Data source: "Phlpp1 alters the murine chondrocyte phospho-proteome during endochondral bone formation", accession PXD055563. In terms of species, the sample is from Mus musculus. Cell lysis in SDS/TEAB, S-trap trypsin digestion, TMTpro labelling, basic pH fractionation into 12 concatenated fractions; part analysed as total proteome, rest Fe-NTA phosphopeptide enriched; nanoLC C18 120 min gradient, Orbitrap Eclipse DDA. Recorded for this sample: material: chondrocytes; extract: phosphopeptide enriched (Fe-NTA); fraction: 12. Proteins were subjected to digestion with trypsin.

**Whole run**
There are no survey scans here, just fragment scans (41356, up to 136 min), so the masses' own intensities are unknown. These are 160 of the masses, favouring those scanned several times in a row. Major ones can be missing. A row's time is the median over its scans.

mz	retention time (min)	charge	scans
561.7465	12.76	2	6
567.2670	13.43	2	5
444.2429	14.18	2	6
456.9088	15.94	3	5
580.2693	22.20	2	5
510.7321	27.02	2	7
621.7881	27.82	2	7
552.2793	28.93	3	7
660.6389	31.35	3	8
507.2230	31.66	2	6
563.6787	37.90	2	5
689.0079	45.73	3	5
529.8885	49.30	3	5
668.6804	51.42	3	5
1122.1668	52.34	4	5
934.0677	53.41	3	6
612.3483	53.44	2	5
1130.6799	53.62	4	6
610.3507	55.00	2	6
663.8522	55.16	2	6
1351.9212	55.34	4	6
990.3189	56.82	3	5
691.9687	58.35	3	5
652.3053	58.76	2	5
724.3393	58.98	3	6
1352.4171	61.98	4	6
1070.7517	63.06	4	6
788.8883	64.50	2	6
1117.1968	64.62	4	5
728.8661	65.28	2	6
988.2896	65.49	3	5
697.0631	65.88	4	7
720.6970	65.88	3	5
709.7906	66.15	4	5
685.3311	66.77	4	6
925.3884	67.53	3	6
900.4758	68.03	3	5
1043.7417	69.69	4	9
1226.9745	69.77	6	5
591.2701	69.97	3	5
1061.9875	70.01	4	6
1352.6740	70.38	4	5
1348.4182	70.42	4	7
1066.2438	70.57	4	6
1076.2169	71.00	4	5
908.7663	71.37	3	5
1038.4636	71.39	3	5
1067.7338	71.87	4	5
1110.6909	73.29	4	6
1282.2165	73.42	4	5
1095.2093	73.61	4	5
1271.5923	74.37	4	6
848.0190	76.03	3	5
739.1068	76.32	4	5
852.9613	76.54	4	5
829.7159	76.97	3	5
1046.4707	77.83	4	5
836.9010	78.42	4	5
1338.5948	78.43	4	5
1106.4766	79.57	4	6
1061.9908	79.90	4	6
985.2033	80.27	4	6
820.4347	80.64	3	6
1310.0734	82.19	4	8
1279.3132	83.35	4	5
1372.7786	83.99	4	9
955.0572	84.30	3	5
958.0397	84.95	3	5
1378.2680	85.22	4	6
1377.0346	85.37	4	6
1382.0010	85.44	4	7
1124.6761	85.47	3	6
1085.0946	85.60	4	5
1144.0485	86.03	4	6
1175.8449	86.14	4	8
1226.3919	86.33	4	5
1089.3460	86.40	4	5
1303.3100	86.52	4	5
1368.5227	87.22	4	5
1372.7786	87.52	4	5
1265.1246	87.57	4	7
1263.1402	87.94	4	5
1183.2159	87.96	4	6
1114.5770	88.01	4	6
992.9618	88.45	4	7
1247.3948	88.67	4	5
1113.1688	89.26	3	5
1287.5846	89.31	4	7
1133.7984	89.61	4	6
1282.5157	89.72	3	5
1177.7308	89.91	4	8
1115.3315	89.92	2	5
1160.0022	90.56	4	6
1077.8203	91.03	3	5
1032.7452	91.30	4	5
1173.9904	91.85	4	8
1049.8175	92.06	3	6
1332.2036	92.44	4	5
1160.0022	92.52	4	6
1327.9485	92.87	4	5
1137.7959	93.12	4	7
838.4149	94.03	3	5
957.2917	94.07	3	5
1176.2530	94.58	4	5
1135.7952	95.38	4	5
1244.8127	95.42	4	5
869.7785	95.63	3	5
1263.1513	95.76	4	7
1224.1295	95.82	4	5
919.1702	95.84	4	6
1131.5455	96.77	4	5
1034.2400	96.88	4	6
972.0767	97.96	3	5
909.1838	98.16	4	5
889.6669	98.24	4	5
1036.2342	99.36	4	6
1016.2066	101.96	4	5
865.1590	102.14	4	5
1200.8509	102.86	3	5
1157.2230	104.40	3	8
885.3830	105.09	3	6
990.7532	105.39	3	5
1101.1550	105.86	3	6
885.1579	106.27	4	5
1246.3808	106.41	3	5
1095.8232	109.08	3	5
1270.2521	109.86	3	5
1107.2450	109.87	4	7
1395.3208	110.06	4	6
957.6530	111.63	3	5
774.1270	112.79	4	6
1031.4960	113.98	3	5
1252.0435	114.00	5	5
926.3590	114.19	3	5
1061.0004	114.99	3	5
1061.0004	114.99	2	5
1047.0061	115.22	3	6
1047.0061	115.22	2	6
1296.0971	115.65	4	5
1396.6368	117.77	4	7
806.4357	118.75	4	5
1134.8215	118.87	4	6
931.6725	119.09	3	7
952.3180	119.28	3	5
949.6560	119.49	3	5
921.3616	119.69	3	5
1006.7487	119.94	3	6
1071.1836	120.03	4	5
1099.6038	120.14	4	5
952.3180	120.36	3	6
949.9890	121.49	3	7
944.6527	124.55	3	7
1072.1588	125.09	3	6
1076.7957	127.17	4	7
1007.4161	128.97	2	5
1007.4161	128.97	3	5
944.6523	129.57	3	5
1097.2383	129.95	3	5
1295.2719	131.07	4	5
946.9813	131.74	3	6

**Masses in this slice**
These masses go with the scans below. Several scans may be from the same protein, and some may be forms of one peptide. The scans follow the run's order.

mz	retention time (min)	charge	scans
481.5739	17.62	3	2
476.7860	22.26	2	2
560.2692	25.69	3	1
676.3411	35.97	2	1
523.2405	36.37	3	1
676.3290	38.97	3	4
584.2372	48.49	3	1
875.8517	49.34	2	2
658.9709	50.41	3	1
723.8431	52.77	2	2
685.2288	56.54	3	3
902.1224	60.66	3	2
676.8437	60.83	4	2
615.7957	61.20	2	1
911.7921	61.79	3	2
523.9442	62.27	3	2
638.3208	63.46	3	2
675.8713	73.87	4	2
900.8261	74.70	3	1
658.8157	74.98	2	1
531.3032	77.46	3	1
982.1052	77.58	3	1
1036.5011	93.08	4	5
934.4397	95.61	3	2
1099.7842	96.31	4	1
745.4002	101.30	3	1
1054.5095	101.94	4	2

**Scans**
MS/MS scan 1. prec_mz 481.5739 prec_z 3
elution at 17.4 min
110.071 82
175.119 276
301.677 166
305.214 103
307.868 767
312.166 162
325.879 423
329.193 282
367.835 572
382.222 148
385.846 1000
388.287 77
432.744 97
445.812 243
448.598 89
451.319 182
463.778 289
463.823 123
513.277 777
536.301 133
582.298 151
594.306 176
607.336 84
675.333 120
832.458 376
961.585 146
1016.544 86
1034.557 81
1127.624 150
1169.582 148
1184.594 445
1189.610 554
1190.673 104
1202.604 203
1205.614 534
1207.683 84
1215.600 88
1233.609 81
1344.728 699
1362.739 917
Annotated peaks: {"175.119": "y1 +R", "329.193": "y3 +PG", "513.277": "y5 +PS", "536.301": "b3 +(+304.21)-SSG", "607.336": "b4 +A", "382.222": "b5^2 +R", "312.166": "y3-17", "582.298": "y6-98", "832.458": "b6-98", "1016.544": "b8-98", "305.214": "tag ion"}
Best match: (+304.21)-SSGARS(+79.97)PSPGR, 98%
Source protein: Oxygen-dependent coproporphyrinogen-III oxidase, mitochondrial (Cpox, P36552)

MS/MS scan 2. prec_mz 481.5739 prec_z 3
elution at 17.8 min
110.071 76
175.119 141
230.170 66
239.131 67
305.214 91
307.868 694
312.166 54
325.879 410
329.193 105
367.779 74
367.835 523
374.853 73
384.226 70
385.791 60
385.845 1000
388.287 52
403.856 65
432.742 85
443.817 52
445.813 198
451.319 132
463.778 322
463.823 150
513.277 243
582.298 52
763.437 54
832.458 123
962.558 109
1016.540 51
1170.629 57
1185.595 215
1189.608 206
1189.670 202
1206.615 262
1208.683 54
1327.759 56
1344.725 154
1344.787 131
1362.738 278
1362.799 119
Same precursor as scan 1 and at about the same time. Recurring here: that scan's y1, y3 and y5.
Annotated peaks: {"175.119": "y1 +R", "329.193": "y3 +PG", "513.277": "y5 +PS", "763.437": "b5", "312.166": "y3-17", "582.298": "y6-98", "832.458": "b6-98", "1016.540": "b8-98", "1170.629": "b10-98", "305.214": "tag ion"}
Best match: (+304.21)-SSGARS(+79.97)PSPGR, 85%
Source protein: Oxygen-dependent coproporphyrinogen-III oxidase, mitochondrial (Cpox, P36552)

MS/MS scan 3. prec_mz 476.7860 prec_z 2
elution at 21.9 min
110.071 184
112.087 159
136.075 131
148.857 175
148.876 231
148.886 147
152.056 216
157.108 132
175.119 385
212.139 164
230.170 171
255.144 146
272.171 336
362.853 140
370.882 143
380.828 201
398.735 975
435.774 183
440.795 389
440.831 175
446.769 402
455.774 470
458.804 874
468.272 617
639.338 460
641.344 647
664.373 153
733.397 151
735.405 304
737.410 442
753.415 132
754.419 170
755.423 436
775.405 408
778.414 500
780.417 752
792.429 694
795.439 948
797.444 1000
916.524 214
Annotated peaks: no ion series assigned
Best match: not identified

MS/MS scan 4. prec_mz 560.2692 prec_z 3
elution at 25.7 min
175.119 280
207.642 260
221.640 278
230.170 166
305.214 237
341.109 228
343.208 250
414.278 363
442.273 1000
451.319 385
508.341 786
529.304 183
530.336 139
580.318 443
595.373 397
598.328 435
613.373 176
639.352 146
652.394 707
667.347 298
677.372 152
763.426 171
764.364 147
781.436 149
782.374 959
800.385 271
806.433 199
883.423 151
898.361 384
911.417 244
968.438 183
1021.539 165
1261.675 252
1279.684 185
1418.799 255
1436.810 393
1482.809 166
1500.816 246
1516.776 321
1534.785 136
Annotated peaks: {"451.319": "y1 +K(+304.21)", "508.341": "y2 +G", "595.373": "y3 +S", "652.394": "y4 +G", "781.436": "y5 +E", "442.273": "b1 +(+304.21)-H", "221.640": "b1^2", "529.304": "b2 +S", "898.361": "b5 +S(+79.97)SD", "763.426": "y5-18", "598.328": "b3-98", "800.385": "b5-98", "414.278": "a1", "305.214": "tag ion"}
Best match: (+304.21)-HSS(+79.97)SDEGSGK(+304.21), 80%; (+304.21)-HSSS(+79.97)DEGSGK(+304.21), 15%
Source protein: Cyclin-T2 (Ccnt2, Q7TQK0)

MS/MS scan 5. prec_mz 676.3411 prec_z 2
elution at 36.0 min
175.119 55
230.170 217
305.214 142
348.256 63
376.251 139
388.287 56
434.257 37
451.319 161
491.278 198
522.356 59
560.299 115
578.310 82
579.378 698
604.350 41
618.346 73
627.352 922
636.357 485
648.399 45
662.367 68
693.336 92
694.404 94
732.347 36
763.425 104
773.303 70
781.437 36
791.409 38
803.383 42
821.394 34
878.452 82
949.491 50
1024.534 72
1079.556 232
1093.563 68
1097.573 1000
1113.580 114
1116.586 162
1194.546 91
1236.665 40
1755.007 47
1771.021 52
Annotated peaks: {"451.319": "y1 +K(+304.21)", "522.356": "y2 +A", "579.378": "y3 +G", "694.404": "y4 +D", "376.251": "b1 +(+304.21)-A", "491.278": "b2 +D", "773.303": "b4 +S(+79.97)D", "763.425": "y5-98", "878.452": "y6-98", "560.299": "b3-98", "732.347": "b5-98", "803.383": "b6-98", "348.256": "a1", "627.352": "parent-98^2", "305.214": "tag ion"}
Best match: (+304.21)-ADS(+79.97)DGAK(+304.21), 99%
Source protein: Hepatoma-derived growth factor-related protein 2 (Hdgfl2, Q3UMU9)

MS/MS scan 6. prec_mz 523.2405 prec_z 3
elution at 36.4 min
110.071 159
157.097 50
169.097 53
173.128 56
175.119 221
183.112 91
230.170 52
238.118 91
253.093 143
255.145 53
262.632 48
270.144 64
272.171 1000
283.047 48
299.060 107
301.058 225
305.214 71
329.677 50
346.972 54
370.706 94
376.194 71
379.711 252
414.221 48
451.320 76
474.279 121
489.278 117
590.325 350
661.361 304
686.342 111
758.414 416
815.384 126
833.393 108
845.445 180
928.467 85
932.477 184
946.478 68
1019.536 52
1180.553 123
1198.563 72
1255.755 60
Annotated peaks: {"175.119": "y1 +R", "272.171": "y2 +P", "262.632": "y4^2 +HD", "255.145": "y2-17", "833.393": "b6-98", "946.478": "b7-98", "1198.563": "b9-98", "110.071": "imm(H)", "305.214": "tag ion"}
Best match: (+304.21)-GGSS(+79.97)EELHDPR, 50%; (+304.21)-GGS(+79.97)SEELHDPR, 40%
Source protein: a variant or close relative of Hepatoma-derived growth factor-related protein 2 (Hdgfl2, Q3UMU9)

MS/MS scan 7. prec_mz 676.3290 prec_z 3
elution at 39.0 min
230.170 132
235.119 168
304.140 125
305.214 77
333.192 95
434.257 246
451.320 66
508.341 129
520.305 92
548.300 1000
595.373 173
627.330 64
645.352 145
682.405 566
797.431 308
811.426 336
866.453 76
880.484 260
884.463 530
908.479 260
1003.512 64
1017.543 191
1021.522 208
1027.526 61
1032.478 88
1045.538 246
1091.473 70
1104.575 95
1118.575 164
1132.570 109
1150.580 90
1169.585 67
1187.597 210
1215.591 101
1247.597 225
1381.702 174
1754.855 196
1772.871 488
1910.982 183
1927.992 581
Annotated peaks: {"451.320": "y1 +K(+304.21)", "508.341": "y2 +G", "595.373": "y3 +S", "682.405": "y4 +S", "797.431": "y5 +N(+0.98)", "434.257": "b1 +(+304.21)-E", "548.300": "b2 +N", "645.352": "b3 +P", "333.192": "y4-17^2", "866.453": "y6-98", "1003.512": "y7-98", "1187.597": "y9-98", "1381.702": "y11-98", "811.426": "b5-18", "908.479": "b6-18", "1045.538": "b7-18", "1132.570": "b8-98", "1247.597": "b9-98", "520.305": "a2", "235.119": "internal-PH", "305.214": "tag ion"}
Best match: (+304.21)-ENPPSPHS(+79.97)N(+0.98)SSGK(+304.21), 90%
Source protein: Swi5-dependent recombination DNA repair protein 1 homolog (Sfr1, Q8BP27)

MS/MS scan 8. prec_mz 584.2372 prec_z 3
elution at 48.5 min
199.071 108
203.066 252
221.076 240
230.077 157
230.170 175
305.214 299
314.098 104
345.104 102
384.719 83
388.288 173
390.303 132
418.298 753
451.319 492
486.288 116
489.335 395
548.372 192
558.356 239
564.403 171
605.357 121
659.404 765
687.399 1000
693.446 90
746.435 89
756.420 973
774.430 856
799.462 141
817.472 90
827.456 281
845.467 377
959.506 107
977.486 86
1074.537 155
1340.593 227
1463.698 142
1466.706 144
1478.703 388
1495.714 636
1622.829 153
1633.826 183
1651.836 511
Annotated peaks: {"221.076": "y2 +DS", "418.298": "b1 +(+304.21)-L", "489.335": "b2 +A", "203.066": "y2-18", "558.356": "b3-98", "687.399": "b4-98", "774.430": "b5-98", "845.467": "b6-98", "959.506": "b7-98", "1074.537": "b8-98", "390.303": "a1", "345.104": "internal-NDD", "305.214": "tag ion"}
Best match: (+304.21)-LAS(+79.97)ESANDDNEDS, 65%; (+304.21)-LASES(+79.97)ANDDNEDS, 30%
Source protein: Hepatoma-derived growth factor-related protein 2 (Hdgfl2, Q3UMU9)

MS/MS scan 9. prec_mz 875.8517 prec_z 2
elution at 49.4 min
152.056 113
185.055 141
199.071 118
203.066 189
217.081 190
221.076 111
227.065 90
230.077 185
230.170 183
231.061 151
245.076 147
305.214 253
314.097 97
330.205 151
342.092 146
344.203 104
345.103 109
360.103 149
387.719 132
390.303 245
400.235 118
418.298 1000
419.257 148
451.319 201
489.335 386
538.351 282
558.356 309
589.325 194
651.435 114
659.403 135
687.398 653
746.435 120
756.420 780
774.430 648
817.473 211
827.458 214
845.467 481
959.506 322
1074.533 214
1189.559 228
Annotated peaks: {"221.076": "y2 +DS", "418.298": "b1 +(+304.21)-L", "489.335": "b2 +A", "203.066": "y2-18", "558.356": "b3-98", "687.398": "b4-98", "774.430": "b5-98", "845.467": "b6-98", "959.506": "b7-98", "1074.533": "b8-98", "1189.559": "b9-98", "390.303": "a1", "199.071": "internal-ES-18", "217.081": "internal-ES", "227.065": "internal-ED-18", "230.077": "internal-ND", "231.061": "internal-DD", "245.076": "internal-ED", "345.103": "internal-NDD", "305.214": "tag ion"}
Best match: (+304.21)-LAS(+79.97)ESANDDNEDS, 98%
Source protein: Hepatoma-derived growth factor-related protein 2 (Hdgfl2, Q3UMU9)

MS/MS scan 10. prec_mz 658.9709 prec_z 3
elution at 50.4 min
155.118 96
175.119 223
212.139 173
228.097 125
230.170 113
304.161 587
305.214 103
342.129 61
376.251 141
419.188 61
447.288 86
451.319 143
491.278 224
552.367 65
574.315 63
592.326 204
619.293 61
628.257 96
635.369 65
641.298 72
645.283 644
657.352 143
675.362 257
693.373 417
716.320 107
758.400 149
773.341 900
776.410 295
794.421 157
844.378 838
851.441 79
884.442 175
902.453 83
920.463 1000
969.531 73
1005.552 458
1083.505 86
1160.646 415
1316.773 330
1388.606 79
Annotated peaks: {"175.119": "y1 +R", "304.161": "y2 +E", "419.188": "y3 +D", "645.283": "y5 +PE", "716.320": "y6 +A", "773.341": "y7 +G", "844.378": "y8 +A", "376.251": "b1 +(+304.21)-A", "491.278": "b2 +D", "592.326": "b3 +T", "693.373": "b4 +T", "794.421": "b5 +T", "851.441": "b6 +G", "628.257": "y5-17", "1083.505": "y11-98", "574.315": "b3-18", "675.362": "b4-18", "776.410": "b5-18", "920.463": "b7-98", "342.129": "internal-PED", "305.214": "tag ion"}
Best match: (+304.21)-ADTTTGS(+79.97)IAGAPEDER, 99%
Source protein: Histone-lysine N-methyltransferase EHMT1 (Ehmt1, Q5DW34)

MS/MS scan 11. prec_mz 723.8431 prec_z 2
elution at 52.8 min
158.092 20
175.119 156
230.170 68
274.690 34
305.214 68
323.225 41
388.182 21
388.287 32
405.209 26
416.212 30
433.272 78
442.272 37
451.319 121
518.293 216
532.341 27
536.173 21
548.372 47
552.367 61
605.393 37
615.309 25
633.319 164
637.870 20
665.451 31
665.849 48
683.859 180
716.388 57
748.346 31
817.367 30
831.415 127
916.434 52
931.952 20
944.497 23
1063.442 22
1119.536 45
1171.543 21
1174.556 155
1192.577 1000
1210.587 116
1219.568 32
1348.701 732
Annotated peaks: {"175.119": "y1 +R", "405.209": "y3 +TE", "518.293": "y4 +L", "633.319": "y5 +D", "748.346": "y6 +D", "433.272": "b1 +(+304.21)-Q", "532.341": "b2 +V", "158.092": "y1-17", "388.182": "y3-17", "615.309": "y5-18", "817.367": "y7-98", "916.434": "y8-98", "716.388": "b4-98", "831.415": "b5-98", "944.497": "b6-98", "305.214": "tag ion"}
Best match: (+304.21)-QVS(+79.97)DDLTER, 99%
Source protein: Prohibitin 1 (Phb1, P67778)

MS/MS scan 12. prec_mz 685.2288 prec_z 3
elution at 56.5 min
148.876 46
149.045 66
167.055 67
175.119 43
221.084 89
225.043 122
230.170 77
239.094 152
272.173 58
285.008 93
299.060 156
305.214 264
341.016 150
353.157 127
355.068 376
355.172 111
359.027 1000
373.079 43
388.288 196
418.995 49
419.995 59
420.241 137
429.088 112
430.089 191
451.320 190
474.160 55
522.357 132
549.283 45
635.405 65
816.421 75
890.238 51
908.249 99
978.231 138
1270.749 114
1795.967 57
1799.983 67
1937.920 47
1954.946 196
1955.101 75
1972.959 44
Annotated peaks: no ion series assigned
Best match: none found

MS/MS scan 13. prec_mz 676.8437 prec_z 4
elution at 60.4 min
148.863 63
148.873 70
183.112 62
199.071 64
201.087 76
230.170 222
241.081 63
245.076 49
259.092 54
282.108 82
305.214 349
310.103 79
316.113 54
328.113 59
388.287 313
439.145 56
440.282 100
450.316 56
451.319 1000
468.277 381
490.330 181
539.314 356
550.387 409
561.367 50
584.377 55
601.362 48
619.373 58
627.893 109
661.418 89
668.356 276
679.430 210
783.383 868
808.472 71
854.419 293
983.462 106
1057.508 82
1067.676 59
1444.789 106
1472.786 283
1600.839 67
Annotated peaks: {"451.319": "y1 +K(+304.21)", "550.387": "y2 +V", "679.430": "y3 +E", "808.472": "y4 +E", "468.277": "b1 +(+304.21)-Y", "539.314": "b2 +A", "668.356": "b3 +E", "783.383": "b4 +D", "854.419": "b5 +A", "983.462": "b6 +E", "1472.786": "b8 +GK(+304.21)", "1600.839": "b9 +Q", "661.418": "y3-18", "440.282": "a1", "1444.789": "a8", "201.087": "internal-AE", "241.081": "internal-EE-18", "245.076": "internal-ED", "259.092": "internal-EE", "316.113": "internal-AED", "490.330": "internal-GK(+304.21)", "561.367": "internal-K(+304.21)Q", "601.362": "internal-EGK(+304.21)-18", "619.373": "internal-EGK(+304.21)", "305.214": "tag ion"}
Best match: (+304.21)-YAEDAEGK(+304.21)QS(+79.97)EEEVK(+304.21), 99%
Source protein: Chromodomain-helicase-DNA-binding protein 9 (Chd9, Q8BYH8)

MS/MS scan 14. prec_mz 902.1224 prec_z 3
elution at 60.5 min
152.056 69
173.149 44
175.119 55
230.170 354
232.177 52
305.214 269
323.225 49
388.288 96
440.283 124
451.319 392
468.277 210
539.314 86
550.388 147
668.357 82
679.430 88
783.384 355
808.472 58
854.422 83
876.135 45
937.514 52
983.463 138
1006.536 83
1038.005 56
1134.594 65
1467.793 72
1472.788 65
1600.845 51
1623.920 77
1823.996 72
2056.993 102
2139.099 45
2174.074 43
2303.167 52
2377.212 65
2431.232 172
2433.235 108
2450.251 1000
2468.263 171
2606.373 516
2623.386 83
The same neutral mass as scan 13, at another charge and at about the same time. The peaks in common include scan 13's b5, b6, b8, b9, y1, y2, y3 and y4.
Annotated peaks: {"451.319": "y1 +K(+304.21)", "550.388": "y2 +V", "679.430": "y3 +E", "808.472": "y4 +E", "937.514": "y5 +E", "468.277": "b1 +(+304.21)-Y", "539.314": "b2 +A", "668.357": "b3 +E", "783.384": "b4 +D", "854.422": "b5 +A", "983.463": "b6 +E", "1472.788": "b8 +GK(+304.21)", "1600.845": "b9 +Q", "1006.536": "y6-98", "1134.594": "y7-98", "1623.920": "y9-98", "1823.996": "y11-98", "2139.099": "y14-98", "2056.993": "b13-98", "440.283": "a1", "305.214": "tag ion"}
Best match: (+304.21)-YAEDAEGK(+304.21)QS(+79.97)EEEVK(+304.21), 99%
Source protein: Chromodomain-helicase-DNA-binding protein 9 (Chd9, Q8BYH8)

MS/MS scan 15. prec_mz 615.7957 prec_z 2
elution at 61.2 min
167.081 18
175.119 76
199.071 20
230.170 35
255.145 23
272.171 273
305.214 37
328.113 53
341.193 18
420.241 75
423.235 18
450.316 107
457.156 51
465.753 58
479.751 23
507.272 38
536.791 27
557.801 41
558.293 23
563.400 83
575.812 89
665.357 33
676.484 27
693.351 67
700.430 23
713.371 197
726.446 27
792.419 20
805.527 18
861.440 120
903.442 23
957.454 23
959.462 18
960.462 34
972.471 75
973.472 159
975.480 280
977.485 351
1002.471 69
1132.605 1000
Annotated peaks: {"175.119": "y1 +R", "272.171": "y2 +P", "420.241": "b1 +(+304.21)-D", "507.272": "b2 +S", "693.351": "b3 +W", "792.419": "b4 +V", "255.145": "y2-17", "341.193": "y3-98", "713.371": "y6-98", "861.440": "b5-98", "665.357": "a3", "305.214": "tag ion"}
Best match: (+304.21)-DSWVS(+79.97)PR, 99%
Source protein: ZZ-type zinc finger-containing protein 3 (Zzz3, Q6KAQ7)

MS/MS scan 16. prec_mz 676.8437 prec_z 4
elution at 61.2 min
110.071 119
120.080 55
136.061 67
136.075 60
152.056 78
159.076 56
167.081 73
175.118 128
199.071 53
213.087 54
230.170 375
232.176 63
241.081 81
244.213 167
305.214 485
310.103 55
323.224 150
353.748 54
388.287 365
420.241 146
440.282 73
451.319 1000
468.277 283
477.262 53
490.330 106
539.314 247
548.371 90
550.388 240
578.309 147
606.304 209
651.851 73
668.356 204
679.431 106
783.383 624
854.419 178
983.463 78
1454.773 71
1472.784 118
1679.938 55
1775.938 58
The same precursor as scan 13. Recurring here: scan 13's b3, b4, b5, b6, b8, y1, y2 and y3.
Annotated peaks: {"451.319": "y1 +K(+304.21)", "550.388": "y2 +V", "679.431": "y3 +E", "468.277": "b1 +(+304.21)-Y", "539.314": "b2 +A", "668.356": "b3 +E", "783.383": "b4 +D", "854.419": "b5 +A", "983.463": "b6 +E", "1472.784": "b8 +GK(+304.21)", "1454.773": "b8-18", "440.282": "a1", "490.330": "internal-GK(+304.21)", "136.075": "imm(Y)", "305.214": "tag ion"}
Best match: (+304.21)-YAEDAEGK(+304.21)QS(+79.97)EEEVK(+304.21), 99%
Source protein: Chromodomain-helicase-DNA-binding protein 9 (Chd9, Q8BYH8)

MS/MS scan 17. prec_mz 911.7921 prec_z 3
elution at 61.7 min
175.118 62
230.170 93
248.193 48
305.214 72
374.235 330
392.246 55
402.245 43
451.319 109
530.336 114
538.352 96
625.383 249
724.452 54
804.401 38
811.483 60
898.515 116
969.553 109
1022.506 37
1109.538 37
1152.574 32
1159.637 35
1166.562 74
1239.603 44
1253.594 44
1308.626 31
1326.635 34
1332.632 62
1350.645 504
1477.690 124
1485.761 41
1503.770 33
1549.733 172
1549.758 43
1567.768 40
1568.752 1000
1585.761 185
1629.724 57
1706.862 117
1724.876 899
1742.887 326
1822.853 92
Annotated peaks: {"451.319": "y1 +K(+304.21)", "538.352": "y2 +S", "625.383": "y3 +S", "724.452": "y4 +V", "811.483": "y5 +S", "898.515": "y6 +S", "969.553": "y7 +A", "530.336": "b2-98", "1152.574": "b8-18", "1159.637": "b9-98", "1239.603": "b9-18", "1326.635": "b10-18", "1567.768": "b13-98", "305.214": "tag ion"}
Best match: (+304.21)-RS(+79.97)PSASSLSSM(+15.99)SSVASSVSSK(+304.21), 35%; (+304.21)-RSPSAS(+79.97)SLSSM(+15.99)SSVASSVSSK(+304.21), 35%; (+304.21)-RSPSASS(+79.97)LSSM(+15.99)SSVASSVSSK(+304.21), 20%
Source protein: CAP-Gly domain-containing linker protein 1 (Clip1, Q922J3)

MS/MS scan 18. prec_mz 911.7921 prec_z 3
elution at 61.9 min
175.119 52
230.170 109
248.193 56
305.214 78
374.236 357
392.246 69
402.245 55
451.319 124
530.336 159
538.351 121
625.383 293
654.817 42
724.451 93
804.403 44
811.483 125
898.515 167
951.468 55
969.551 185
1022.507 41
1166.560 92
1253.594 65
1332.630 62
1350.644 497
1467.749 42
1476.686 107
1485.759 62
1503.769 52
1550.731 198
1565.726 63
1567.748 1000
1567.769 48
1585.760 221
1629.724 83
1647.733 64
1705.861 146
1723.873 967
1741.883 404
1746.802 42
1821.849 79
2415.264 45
Annotated peaks: {"451.319": "y1 +K(+304.21)", "538.351": "y2 +S", "625.383": "y3 +S", "724.451": "y4 +V", "811.483": "y5 +S", "898.515": "y6 +S", "969.551": "y7 +A", "530.336": "b2-98", "1567.769": "b13-98", "1647.733": "b13-18", "1746.802": "b14-18", "305.214": "tag ion"}
Best match: (+304.21)-RS(+79.97)PSASSLSSM(+15.99)SSVASSVSSK(+304.21), 20%; (+304.21)-RSPSASSLS(+79.97)SM(+15.99)SSVASSVSSK(+304.21), 15%; (+304.21)-RSPSASS(+79.97)LSSM(+15.99)SSVASSVSSK(+304.21), 15%; (+304.21)-RSPSASSLSS(+79.97)M(+15.99)SSVASSVSSK(+304.21), 15%
Source protein: CAP-Gly domain-containing linker protein 1 (Clip1, Q922J3), if the peptide is right

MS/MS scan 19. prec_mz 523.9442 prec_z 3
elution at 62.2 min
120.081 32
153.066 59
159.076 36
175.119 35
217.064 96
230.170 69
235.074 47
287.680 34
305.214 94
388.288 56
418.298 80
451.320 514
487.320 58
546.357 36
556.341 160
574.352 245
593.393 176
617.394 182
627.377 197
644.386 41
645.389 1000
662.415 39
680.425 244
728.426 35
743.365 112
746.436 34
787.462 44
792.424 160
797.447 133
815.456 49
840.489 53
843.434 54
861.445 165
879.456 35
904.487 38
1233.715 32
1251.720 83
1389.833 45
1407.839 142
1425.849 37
Annotated peaks: {"451.320": "y1 +K(+304.21)", "593.393": "y3 +AA", "680.425": "y4 +S", "418.298": "b1 +(+304.21)-L", "743.365": "b4 +S(+79.97)SA", "662.415": "y4-18", "487.320": "b2-98", "574.352": "b3-98", "645.389": "b4-98", "792.424": "b5-98", "879.456": "b6-98", "159.076": "internal-SA", "217.064": "internal-M(+15.99)S-18", "235.074": "internal-M(+15.99)S", "305.214": "tag ion"}
Best match: (+304.21)-LS(+79.97)SAM(+15.99)SAAK(+304.21), 75%; (+304.21)-LSS(+79.97)AM(+15.99)SAAK(+304.21), 20%
Source protein: Malate dehydrogenase, cytoplasmic (Mdh1, P14152)

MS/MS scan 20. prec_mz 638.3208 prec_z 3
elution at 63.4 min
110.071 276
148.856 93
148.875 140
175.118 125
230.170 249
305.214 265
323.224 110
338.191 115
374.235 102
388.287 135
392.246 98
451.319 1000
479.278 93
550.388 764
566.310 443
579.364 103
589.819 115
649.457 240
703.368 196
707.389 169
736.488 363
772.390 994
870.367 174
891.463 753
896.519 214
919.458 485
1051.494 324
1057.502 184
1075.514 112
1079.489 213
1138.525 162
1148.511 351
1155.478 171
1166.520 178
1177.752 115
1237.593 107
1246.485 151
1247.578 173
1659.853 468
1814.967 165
Annotated peaks: {"451.319": "y1 +K(+304.21)", "550.388": "y2 +V", "649.457": "y3 +V", "736.488": "y4 +S", "896.519": "y5 +C(+57.02)", "392.246": "b1 +(+304.21)-S", "479.278": "b2 +S", "566.310": "b3 +S", "703.368": "b4 +H", "870.367": "b5 +S(+79.97)", "772.390": "b5-98", "919.458": "b6-98", "1079.489": "b7-98", "1166.520": "b8-98", "1246.485": "b8-18", "110.071": "imm(H)", "305.214": "tag ion"}
Best match: (+304.21)-SSSHS(+79.97)FC(+57.02)SVVK(+304.21), 99%
Source protein: Swi5-dependent recombination DNA repair protein 1 homolog (Sfr1, Q8BP27)

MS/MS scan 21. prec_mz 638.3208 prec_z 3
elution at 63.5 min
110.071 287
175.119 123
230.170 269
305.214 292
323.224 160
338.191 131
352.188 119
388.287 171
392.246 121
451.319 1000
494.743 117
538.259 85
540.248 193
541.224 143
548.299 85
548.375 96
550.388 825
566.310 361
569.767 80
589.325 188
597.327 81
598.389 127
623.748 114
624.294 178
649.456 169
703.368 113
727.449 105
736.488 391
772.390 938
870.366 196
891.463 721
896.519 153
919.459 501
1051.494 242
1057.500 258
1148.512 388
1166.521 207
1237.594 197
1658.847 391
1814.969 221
Same precursor as scan 20 and at about the same time. The peaks in common include that scan's b3, b4, b5, y1, y2, y3, y4 and y5.
Annotated peaks: {"451.319": "y1 +K(+304.21)", "550.388": "y2 +V", "649.456": "y3 +V", "736.488": "y4 +S", "896.519": "y5 +C(+57.02)", "392.246": "b1 +(+304.21)-S", "566.310": "b3 +SS", "703.368": "b4 +H", "352.188": "b4^2", "870.366": "b5 +S(+79.97)", "548.299": "b3-18", "772.390": "b5-98", "919.459": "b6-98", "540.248": "b7-98^2", "1166.521": "b8-98", "623.748": "b8-18^2", "110.071": "imm(H)", "305.214": "tag ion"}
Best match: (+304.21)-SSSHS(+79.97)FC(+57.02)SVVK(+304.21), 99%
Source protein: Swi5-dependent recombination DNA repair protein 1 homolog (Sfr1, Q8BP27)

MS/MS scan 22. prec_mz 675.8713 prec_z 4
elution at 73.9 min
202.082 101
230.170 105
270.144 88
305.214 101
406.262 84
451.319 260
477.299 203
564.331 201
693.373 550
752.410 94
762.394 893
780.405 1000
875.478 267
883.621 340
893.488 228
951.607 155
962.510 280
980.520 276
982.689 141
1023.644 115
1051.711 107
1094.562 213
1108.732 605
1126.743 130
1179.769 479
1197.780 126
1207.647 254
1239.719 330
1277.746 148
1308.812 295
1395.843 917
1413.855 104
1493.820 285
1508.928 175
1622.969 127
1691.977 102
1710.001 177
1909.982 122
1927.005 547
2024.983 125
Annotated peaks: {"451.319": "y1 +K(+304.21)", "883.621": "y2 +K(+304.21)", "982.689": "y3 +V", "1277.746": "y6 +AGS(+79.97)", "1493.820": "y8 +SE", "406.262": "b1 +(+304.21)-T", "477.299": "b2 +A", "564.331": "b3 +S", "693.373": "b4 +E", "780.405": "b5 +S", "893.488": "b6 +I", "980.520": "b7 +S", "1094.562": "b8 +N", "1207.647": "b9 +L", "1051.711": "y4-98", "1108.732": "y5-98", "1179.769": "y6-98", "1308.812": "y7-98", "1395.843": "y8-98", "1508.928": "y9-98", "1622.969": "y10-98", "1710.001": "y11-98", "762.394": "b5-18", "875.478": "b6-18", "962.510": "b7-18", "752.410": "a5", "202.082": "internal-SN", "305.214": "tag ion"}
Best match: (+304.21)-TASESISNLSEAGS(+79.97)VK(+304.21)K(+304.21), 70%; (+304.21)-TASESISNLS(+79.97)EAGSVK(+304.21)K(+304.21), 25%
Source protein: CAP-Gly domain-containing linker protein 1 (Clip1, Q922J3)

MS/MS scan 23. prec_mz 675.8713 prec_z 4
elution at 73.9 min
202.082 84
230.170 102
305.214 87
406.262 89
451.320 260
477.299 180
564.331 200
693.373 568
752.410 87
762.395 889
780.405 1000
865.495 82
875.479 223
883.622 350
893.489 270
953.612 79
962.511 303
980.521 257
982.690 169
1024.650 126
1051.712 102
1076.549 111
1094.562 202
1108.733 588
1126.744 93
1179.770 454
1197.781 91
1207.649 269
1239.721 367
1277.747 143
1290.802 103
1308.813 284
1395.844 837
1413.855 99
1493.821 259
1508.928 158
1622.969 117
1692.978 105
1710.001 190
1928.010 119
Annotated peaks: {"451.320": "y1 +K(+304.21)", "883.622": "y2 +K(+304.21)", "982.690": "y3 +V", "1277.747": "y6 +AGS(+79.97)", "1493.821": "y8 +SE", "406.262": "b1 +(+304.21)-T", "477.299": "b2 +A", "564.331": "b3 +S", "693.373": "b4 +E", "780.405": "b5 +S", "893.489": "b6 +I", "980.521": "b7 +S", "1094.562": "b8 +N", "1207.649": "b9 +L", "1051.712": "y4-98", "1108.733": "y5-98", "1179.770": "y6-98", "1308.813": "y7-98", "1395.844": "y8-98", "1508.928": "y9-98", "1622.969": "y10-98", "1710.001": "y11-98", "762.395": "b5-18", "875.479": "b6-18", "962.511": "b7-18", "1076.549": "b8-18", "752.410": "a5", "865.495": "a6", "202.082": "internal-SN", "305.214": "tag ion"}
Best match: (+304.21)-TASESISNLSEAGS(+79.97)VK(+304.21)K(+304.21), 80%; (+304.21)-TASESISNLS(+79.97)EAGSVK(+304.21)K(+304.21), 15%
Source protein: CAP-Gly domain-containing linker protein 1 (Clip1, Q922J3)

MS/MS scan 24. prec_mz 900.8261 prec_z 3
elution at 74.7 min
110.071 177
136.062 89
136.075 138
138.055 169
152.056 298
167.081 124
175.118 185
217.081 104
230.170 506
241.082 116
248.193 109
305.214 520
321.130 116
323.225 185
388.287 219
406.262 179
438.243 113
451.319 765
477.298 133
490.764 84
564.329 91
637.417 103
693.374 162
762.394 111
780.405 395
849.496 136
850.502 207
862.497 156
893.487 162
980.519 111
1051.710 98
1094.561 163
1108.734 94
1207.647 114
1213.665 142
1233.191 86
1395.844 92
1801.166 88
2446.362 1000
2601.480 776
Annotated peaks: {"451.319": "y1 +K(+304.21)", "406.262": "b1 +(+304.21)-T", "477.298": "b2 +A", "564.329": "b3 +S", "693.374": "b4 +E", "780.405": "b5 +S", "893.487": "b6 +I", "980.519": "b7 +S", "1094.561": "b8 +N", "1207.647": "b9 +L", "1051.710": "y4-98", "1108.734": "y5-98", "1395.844": "y8-98", "762.394": "b5-18", "305.214": "tag ion"}
Best match: (+304.21)-TASESISNLSEAGS(+79.97)VK(+304.21)K(+304.21), 98%
Source protein: CAP-Gly domain-containing linker protein 1 (Clip1, Q922J3)

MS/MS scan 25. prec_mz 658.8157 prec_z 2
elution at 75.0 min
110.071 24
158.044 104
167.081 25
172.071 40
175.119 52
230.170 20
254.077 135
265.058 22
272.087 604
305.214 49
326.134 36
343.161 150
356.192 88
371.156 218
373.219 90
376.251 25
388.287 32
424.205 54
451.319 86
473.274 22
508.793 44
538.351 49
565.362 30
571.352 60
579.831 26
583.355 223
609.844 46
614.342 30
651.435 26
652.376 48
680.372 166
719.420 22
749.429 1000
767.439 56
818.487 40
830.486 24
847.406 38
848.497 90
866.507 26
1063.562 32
Annotated peaks: no ion series assigned
Best match: no confident match

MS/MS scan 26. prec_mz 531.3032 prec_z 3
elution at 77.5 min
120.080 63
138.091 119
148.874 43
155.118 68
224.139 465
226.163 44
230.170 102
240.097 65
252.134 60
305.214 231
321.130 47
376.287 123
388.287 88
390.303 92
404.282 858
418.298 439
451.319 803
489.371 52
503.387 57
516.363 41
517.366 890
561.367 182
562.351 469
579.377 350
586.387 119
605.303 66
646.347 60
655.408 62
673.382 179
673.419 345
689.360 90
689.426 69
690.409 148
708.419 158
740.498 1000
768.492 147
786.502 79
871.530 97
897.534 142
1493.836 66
Annotated peaks: {"451.319": "y1 +K(+304.21)", "226.163": "y1^2", "579.377": "y2 +Q", "708.419": "y3 +E", "404.282": "b1 +(+304.21)-V", "517.366": "b2 +I", "561.367": "y2-18", "562.351": "y2-17", "690.409": "y3-18", "586.387": "b3-98", "673.419": "b4-98", "786.502": "b5-98", "376.287": "a1", "489.371": "a2", "305.214": "tag ion"}
Best match: (+304.21)-VIS(+79.97)SIEQK(+304.21), 45%; (+304.21)-VISS(+79.97)IEQK(+304.21), 35%; (+304.21)-VLSS(+79.97)IEQK(+304.21), 20%
Source protein: 14-3-3 protein beta/alpha (Ywhab, Q9CQV8) (or a close relative)

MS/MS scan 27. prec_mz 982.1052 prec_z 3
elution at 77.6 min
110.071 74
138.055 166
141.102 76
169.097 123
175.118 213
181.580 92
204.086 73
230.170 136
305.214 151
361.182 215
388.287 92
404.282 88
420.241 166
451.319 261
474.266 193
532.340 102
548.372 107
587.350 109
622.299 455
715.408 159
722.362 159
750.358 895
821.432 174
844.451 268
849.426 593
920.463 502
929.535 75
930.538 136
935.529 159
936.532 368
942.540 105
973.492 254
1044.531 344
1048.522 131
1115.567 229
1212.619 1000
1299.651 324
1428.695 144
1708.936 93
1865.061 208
Annotated peaks: {"175.118": "y1 +R", "361.182": "y3 +GE", "474.266": "y4 +L", "587.350": "y5 +L", "715.408": "y6 +Q", "844.451": "y7 +E", "973.492": "y8 +E", "1044.531": "y9 +A", "1115.567": "y10 +A", "1212.619": "y11 +P", "1299.651": "y12 +S", "1428.695": "y13 +E", "420.241": "b1 +(+304.21)-D", "622.299": "b3 +SD", "750.358": "b4 +Q", "849.426": "b5 +V", "920.463": "b6 +A", "1048.522": "b7 +Q", "722.362": "a4", "821.432": "a5", "141.102": "internal-PA-28", "169.097": "internal-PA", "305.214": "tag ion"}
Best match: (+304.21)-DSDQVAQS(+79.97)DGEESPAAEEQLLGER, 98%
Source protein: Protein transport protein Sec31A (Sec31a, Q3UPL0)

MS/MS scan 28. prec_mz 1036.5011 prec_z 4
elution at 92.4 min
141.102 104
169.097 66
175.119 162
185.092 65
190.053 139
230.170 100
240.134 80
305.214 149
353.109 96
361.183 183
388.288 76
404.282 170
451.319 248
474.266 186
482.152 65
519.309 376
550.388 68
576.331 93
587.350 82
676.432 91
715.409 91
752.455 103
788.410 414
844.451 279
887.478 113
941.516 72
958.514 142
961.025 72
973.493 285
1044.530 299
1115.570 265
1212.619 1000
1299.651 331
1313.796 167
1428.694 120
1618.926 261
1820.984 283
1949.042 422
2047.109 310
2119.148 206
Against scan 27, this peptide measures about 1198.68 Da heavier. Shared peaks include that scan's y6, y7, y8, y9, y10, y11, y12 and y13. Shifted by that mass: that scan's b1 to 1618.926 (b10 here), b3 to 1820.984 (b12 here), b4 to 1949.042 (b13 here), b6 to 2119.148 (b15 here).
Annotated peaks: {"175.119": "y1 +R", "361.183": "y3 +GE", "474.266": "y4 +L", "587.350": "y5 +L", "715.409": "y6 +Q", "844.451": "y7 +E", "973.493": "y8 +E", "1044.530": "y9 +A", "1115.570": "y10 +A", "1212.619": "y11 +P", "1299.651": "y12 +S", "1428.694": "y13 +E", "404.282": "b1 +(+304.21)-V", "519.309": "b2 +D", "576.331": "b3 +G", "788.410": "b5 +PD", "887.478": "b6 +V", "958.514": "b7 +A", "752.455": "b9^2 +LK(+304.21)", "1618.926": "b10 +D", "1820.984": "b12 +SD", "1949.042": "b13 +Q", "2119.148": "b15 +VA", "141.102": "internal-PA-28", "169.097": "internal-PA", "185.092": "internal-SP", "240.134": "internal-PAA", "305.214": "tag ion"}
Best match: (+304.21)-VDGPDVALK(+304.21)DSDQVAQS(+79.97)DGEESPAAEEQLLGER, 98%
Source protein: Protein transport protein Sec31A (Sec31a, Q3UPL0)

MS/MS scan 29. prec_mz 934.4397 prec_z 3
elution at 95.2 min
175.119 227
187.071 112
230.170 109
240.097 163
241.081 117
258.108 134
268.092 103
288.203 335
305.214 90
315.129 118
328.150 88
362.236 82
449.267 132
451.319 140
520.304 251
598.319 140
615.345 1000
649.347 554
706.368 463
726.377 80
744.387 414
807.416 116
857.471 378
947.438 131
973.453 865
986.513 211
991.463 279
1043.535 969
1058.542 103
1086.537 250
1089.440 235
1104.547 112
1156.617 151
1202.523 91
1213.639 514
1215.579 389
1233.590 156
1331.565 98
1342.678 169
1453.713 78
Annotated peaks: {"175.119": "y1 +R", "288.203": "y2 +I", "615.345": "y5 +PTE", "744.387": "y6 +E", "857.471": "y7 +I", "986.513": "y8 +E", "1043.535": "y9 +G", "1156.617": "y10 +L", "1213.639": "y11 +G", "1342.678": "y12 +E", "362.236": "b1 +(+304.21)-G", "449.267": "b2 +S", "520.304": "b3 +A", "649.347": "b4 +E", "706.368": "b5 +G", "807.416": "b6 +T", "1089.440": "b8 +S(+79.97)D", "1202.523": "b9 +L", "1331.565": "b10 +E", "598.319": "y5-17", "726.377": "y6-18", "1453.713": "y13-17", "991.463": "b8-98", "1104.547": "b9-98", "1233.590": "b10-98", "187.071": "internal-EG", "240.097": "internal-EQ-18", "258.108": "internal-EQ", "315.129": "internal-QEG", "328.150": "internal-EPT", "305.214": "tag ion"}
Best match: (+304.21)-GSAEGTS(+79.97)DLEQEGLGEIEPTEIR, 95%
Source protein: PHD and RING finger domain-containing protein 1 (Phrf1, A6H619)

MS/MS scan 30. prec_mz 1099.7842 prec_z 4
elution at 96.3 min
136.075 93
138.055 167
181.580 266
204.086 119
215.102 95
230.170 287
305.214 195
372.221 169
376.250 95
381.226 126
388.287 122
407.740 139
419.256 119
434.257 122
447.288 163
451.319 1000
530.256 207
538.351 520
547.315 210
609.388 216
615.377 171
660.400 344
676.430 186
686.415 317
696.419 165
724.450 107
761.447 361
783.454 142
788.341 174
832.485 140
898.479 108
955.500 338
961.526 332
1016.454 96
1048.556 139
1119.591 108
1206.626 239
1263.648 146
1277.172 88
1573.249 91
Annotated peaks: {"451.319": "y1 +K(+304.21)", "538.351": "y2 +S", "609.388": "y3 +A", "696.419": "y4 +S", "783.454": "y5 +S", "898.479": "y6 +D", "955.500": "y7 +G", "419.256": "b1 +(+304.21)-N", "547.315": "b2 +Q", "660.400": "b3 +L", "761.447": "b4 +T", "832.485": "b5 +A", "961.526": "b6 +E", "1048.556": "b7 +S", "1119.591": "b8 +A", "1206.626": "b9 +S", "1263.648": "b10 +G", "1573.249": "b27-98^2", "215.102": "internal-VD", "305.214": "tag ion"}
Best match: (+304.21)-NQLTAESASGPVSEIQSSLRDS(+79.97)EEEVDVVGDSSASK(+304.21), 25%; (+304.21)-NQLTAESASGPVSEIQS(+79.97)SLRDSEEEVDVVGDSSASK(+304.21), 25%; (+304.21)-NQLTAESASGPVS(+79.97)EIQSSLRDSEEEVDVVGDSSASK(+304.21), 25%; (+304.21)-NQLTAESASGPVSEIQSS(+79.97)LRDSEEEVDVVGDSSASK(+304.21), 25%
Source protein: ZZ-type zinc finger-containing protein 3 (Zzz3, Q6KAQ7)

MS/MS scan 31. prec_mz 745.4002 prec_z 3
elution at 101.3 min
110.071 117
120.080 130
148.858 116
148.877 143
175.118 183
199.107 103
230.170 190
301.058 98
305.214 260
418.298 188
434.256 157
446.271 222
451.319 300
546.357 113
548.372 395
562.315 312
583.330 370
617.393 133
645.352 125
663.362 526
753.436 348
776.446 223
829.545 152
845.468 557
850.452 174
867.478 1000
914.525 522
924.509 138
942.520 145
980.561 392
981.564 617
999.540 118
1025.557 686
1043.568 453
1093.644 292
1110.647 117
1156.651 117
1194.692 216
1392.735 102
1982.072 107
Annotated peaks: {"175.118": "y1 +R", "446.271": "y4 +SIA", "583.330": "y5 +H", "753.436": "y7 +GL", "867.478": "y8 +N", "980.561": "y9 +I", "1093.644": "y10 +I", "1194.692": "y11 +T", "434.256": "b1 +(+304.21)-E", "562.315": "b2 +Q", "663.362": "b3 +T", "776.446": "b4 +L", "850.452": "y8-17", "645.352": "b3-18", "845.468": "b5-98", "942.520": "b6-98", "1043.568": "b7-98", "1156.651": "b8-98", "199.107": "internal-PT", "110.071": "imm(H)", "305.214": "tag ion"}
Best match: (+304.21)-EQTLS(+79.97)PTIINGLHSIAR, 99%
Source protein: Protein transport protein Sec31A (Sec31a, Q3UPL0)

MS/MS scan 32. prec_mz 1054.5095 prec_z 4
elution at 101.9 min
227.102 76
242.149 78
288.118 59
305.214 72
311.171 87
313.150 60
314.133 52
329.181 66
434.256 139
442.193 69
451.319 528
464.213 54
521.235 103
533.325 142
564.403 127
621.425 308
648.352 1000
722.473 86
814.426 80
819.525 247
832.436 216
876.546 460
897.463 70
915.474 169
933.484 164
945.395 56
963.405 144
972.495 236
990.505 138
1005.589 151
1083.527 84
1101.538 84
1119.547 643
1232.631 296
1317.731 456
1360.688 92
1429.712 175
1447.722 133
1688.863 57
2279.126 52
Annotated peaks: {"451.319": "y1 +K(+304.21)", "564.403": "y2 +L", "621.425": "y3 +G", "722.473": "y4 +T", "819.525": "y5 +P", "876.546": "y6 +G", "1005.589": "y7 +E", "1317.731": "y10 +PSQ", "434.256": "b1 +(+304.21)-E", "533.325": "b2 +V", "648.352": "b3 +D", "832.436": "b5 +PS", "933.484": "b6 +T", "990.505": "b7 +G", "1119.547": "b8 +E", "1232.631": "b9 +L", "1360.688": "b10 +Q", "1447.722": "b11 +S", "1688.863": "b13 +LQ", "814.426": "b5-18", "915.474": "b6-18", "972.495": "b7-18", "1101.538": "b8-18", "1429.712": "b11-18", "227.102": "internal-PE", "242.149": "internal-LQ", "288.118": "internal-TGE", "311.171": "internal-LQS-18", "313.150": "internal-PSQ", "329.181": "internal-LQS", "442.193": "internal-PSQE", "305.214": "tag ion"}
Best match: (+304.21)-EVDPSTGELQSLQMPES(+79.97)EGPSSLDPSQEGPTGLK(+304.21), 35%; (+304.21)-EVDPSTGELQSLQMPESEGPS(+79.97)SLDPSQEGPTGLK(+304.21), 30%; (+304.21)-EVDPSTGELQSLQMPESEGPSS(+79.97)LDPSQEGPTGLK(+304.21), 30%
Source protein: Sequestosome-1 (Sqstm1, Q64337)

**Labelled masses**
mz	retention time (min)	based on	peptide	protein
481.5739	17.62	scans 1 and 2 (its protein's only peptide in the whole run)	(+304.21)-SSGARS(+79.97)PSPGR	Cpox (rests on one peptide)
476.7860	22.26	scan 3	no label	-
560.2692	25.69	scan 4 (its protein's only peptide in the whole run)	(+304.21)-HSS(+79.97)SDEGSGK(+304.21) (site uncertain)	Ccnt2 (rests on one peptide)
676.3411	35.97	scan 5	(+304.21)-ADS(+79.97)DGAK(+304.21)	Hdgfl2
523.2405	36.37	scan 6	(+304.21)-GGSS(+79.97)EELHDPR (site uncertain)	a variant or close relative of Hdgfl2
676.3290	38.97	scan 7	(+304.21)-ENPPSPHS(+79.97)N(+0.98)SSGK(+304.21)	Sfr1
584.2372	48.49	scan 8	(+304.21)-LAS(+79.97)ESANDDNEDS (site uncertain)	Hdgfl2
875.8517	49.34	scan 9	(+304.21)-LAS(+79.97)ESANDDNEDS	Hdgfl2
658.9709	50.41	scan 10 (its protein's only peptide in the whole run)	(+304.21)-ADTTTGS(+79.97)IAGAPEDER	Ehmt1 (rests on one peptide)
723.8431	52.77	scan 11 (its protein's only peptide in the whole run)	(+304.21)-QVS(+79.97)DDLTER	Phb1 (rests on one peptide)
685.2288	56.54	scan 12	no label	-
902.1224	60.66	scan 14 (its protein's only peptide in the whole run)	(+304.21)-YAEDAEGK(+304.21)QS(+79.97)EEEVK(+304.21)	Chd9 (rests on one peptide)
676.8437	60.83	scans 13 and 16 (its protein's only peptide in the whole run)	(+304.21)-YAEDAEGK(+304.21)QS(+79.97)EEEVK(+304.21)	Chd9 (rests on one peptide)
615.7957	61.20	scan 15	(+304.21)-DSWVS(+79.97)PR	Zzz3
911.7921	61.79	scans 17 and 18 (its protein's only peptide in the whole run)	(+304.21)-RS(+79.97)PSASSLSSM(+15.99)SSVASSVSSK(+304.21) (site uncertain)	Clip1 (rests on one peptide)
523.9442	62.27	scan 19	(+304.21)-LS(+79.97)SAM(+15.99)SAAK(+304.21) (site uncertain)	Mdh1
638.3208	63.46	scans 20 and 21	(+304.21)-SSSHS(+79.97)FC(+57.02)SVVK(+304.21)	Sfr1
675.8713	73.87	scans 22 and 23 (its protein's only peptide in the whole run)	(+304.21)-TASESISNLSEAGS(+79.97)VK(+304.21)K(+304.21) (site uncertain)	Clip1 (rests on one peptide)
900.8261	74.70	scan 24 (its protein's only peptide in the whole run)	(+304.21)-TASESISNLSEAGS(+79.97)VK(+304.21)K(+304.21)	Clip1 (rests on one peptide)
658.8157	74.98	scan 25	no label	-
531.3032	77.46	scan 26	(+304.21)-VIS(+79.97)SIEQK(+304.21) (site uncertain)	Ywhab (or a close relative)
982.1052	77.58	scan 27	(+304.21)-DSDQVAQS(+79.97)DGEESPAAEEQLLGER	Sec31a
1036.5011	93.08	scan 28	(+304.21)-VDGPDVALK(+304.21)DSDQVAQS(+79.97)DGEESPAAEEQLLGER	Sec31a
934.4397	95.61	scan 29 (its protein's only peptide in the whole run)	(+304.21)-GSAEGTS(+79.97)DLEQEGLGEIEPTEIR	Phrf1 (rests on one peptide)
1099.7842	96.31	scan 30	(+304.21)-NQLTAESASGPVSEIQSSLRDS(+79.97)EEEVDVVGDSSASK(+304.21) (site uncertain)	Zzz3
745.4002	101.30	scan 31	(+304.21)-EQTLS(+79.97)PTIINGLHSIAR	Sec31a
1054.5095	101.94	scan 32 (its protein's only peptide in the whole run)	(+304.21)-EVDPSTGELQSLQMPES(+79.97)EGPSSLDPSQEGPTGLK(+304.21) (site uncertain)	Sqstm1 (rests on one peptide)

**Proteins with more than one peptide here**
- Scans 5, 6, 8 and 9: 3 peptides of Hepatoma-derived growth factor-related protein 2 (Hdgfl2, Q3UMU9) or of its close relatives.
- Scans 7, 20 and 21: 2 peptides of Swi5-dependent recombination DNA repair protein 1 homolog (Sfr1, Q8BP27). These scans cover residues 111-123 and 139-149 of its 319 residues.
- Scans 15 and 30: 2 peptides of ZZ-type zinc finger-containing protein 3 (Zzz3, Q6KAQ7). These scans cover residues 85-91 and 300-335 of its 910 residues.
- Scans 17, 22, 23 and 24: 2 peptides of CAP-Gly domain-containing linker protein 1 (Clip1, Q922J3). These scans cover residues 190-206 and 308-328 of its 1391 residues. Scan 18 may belong here too.
- Scans 27, 28 and 31: 3 peptides of Protein transport protein Sec31A (Sec31a, Q3UPL0). These scans cover residues 510-542 and 1169-1185 of its 1230 residues.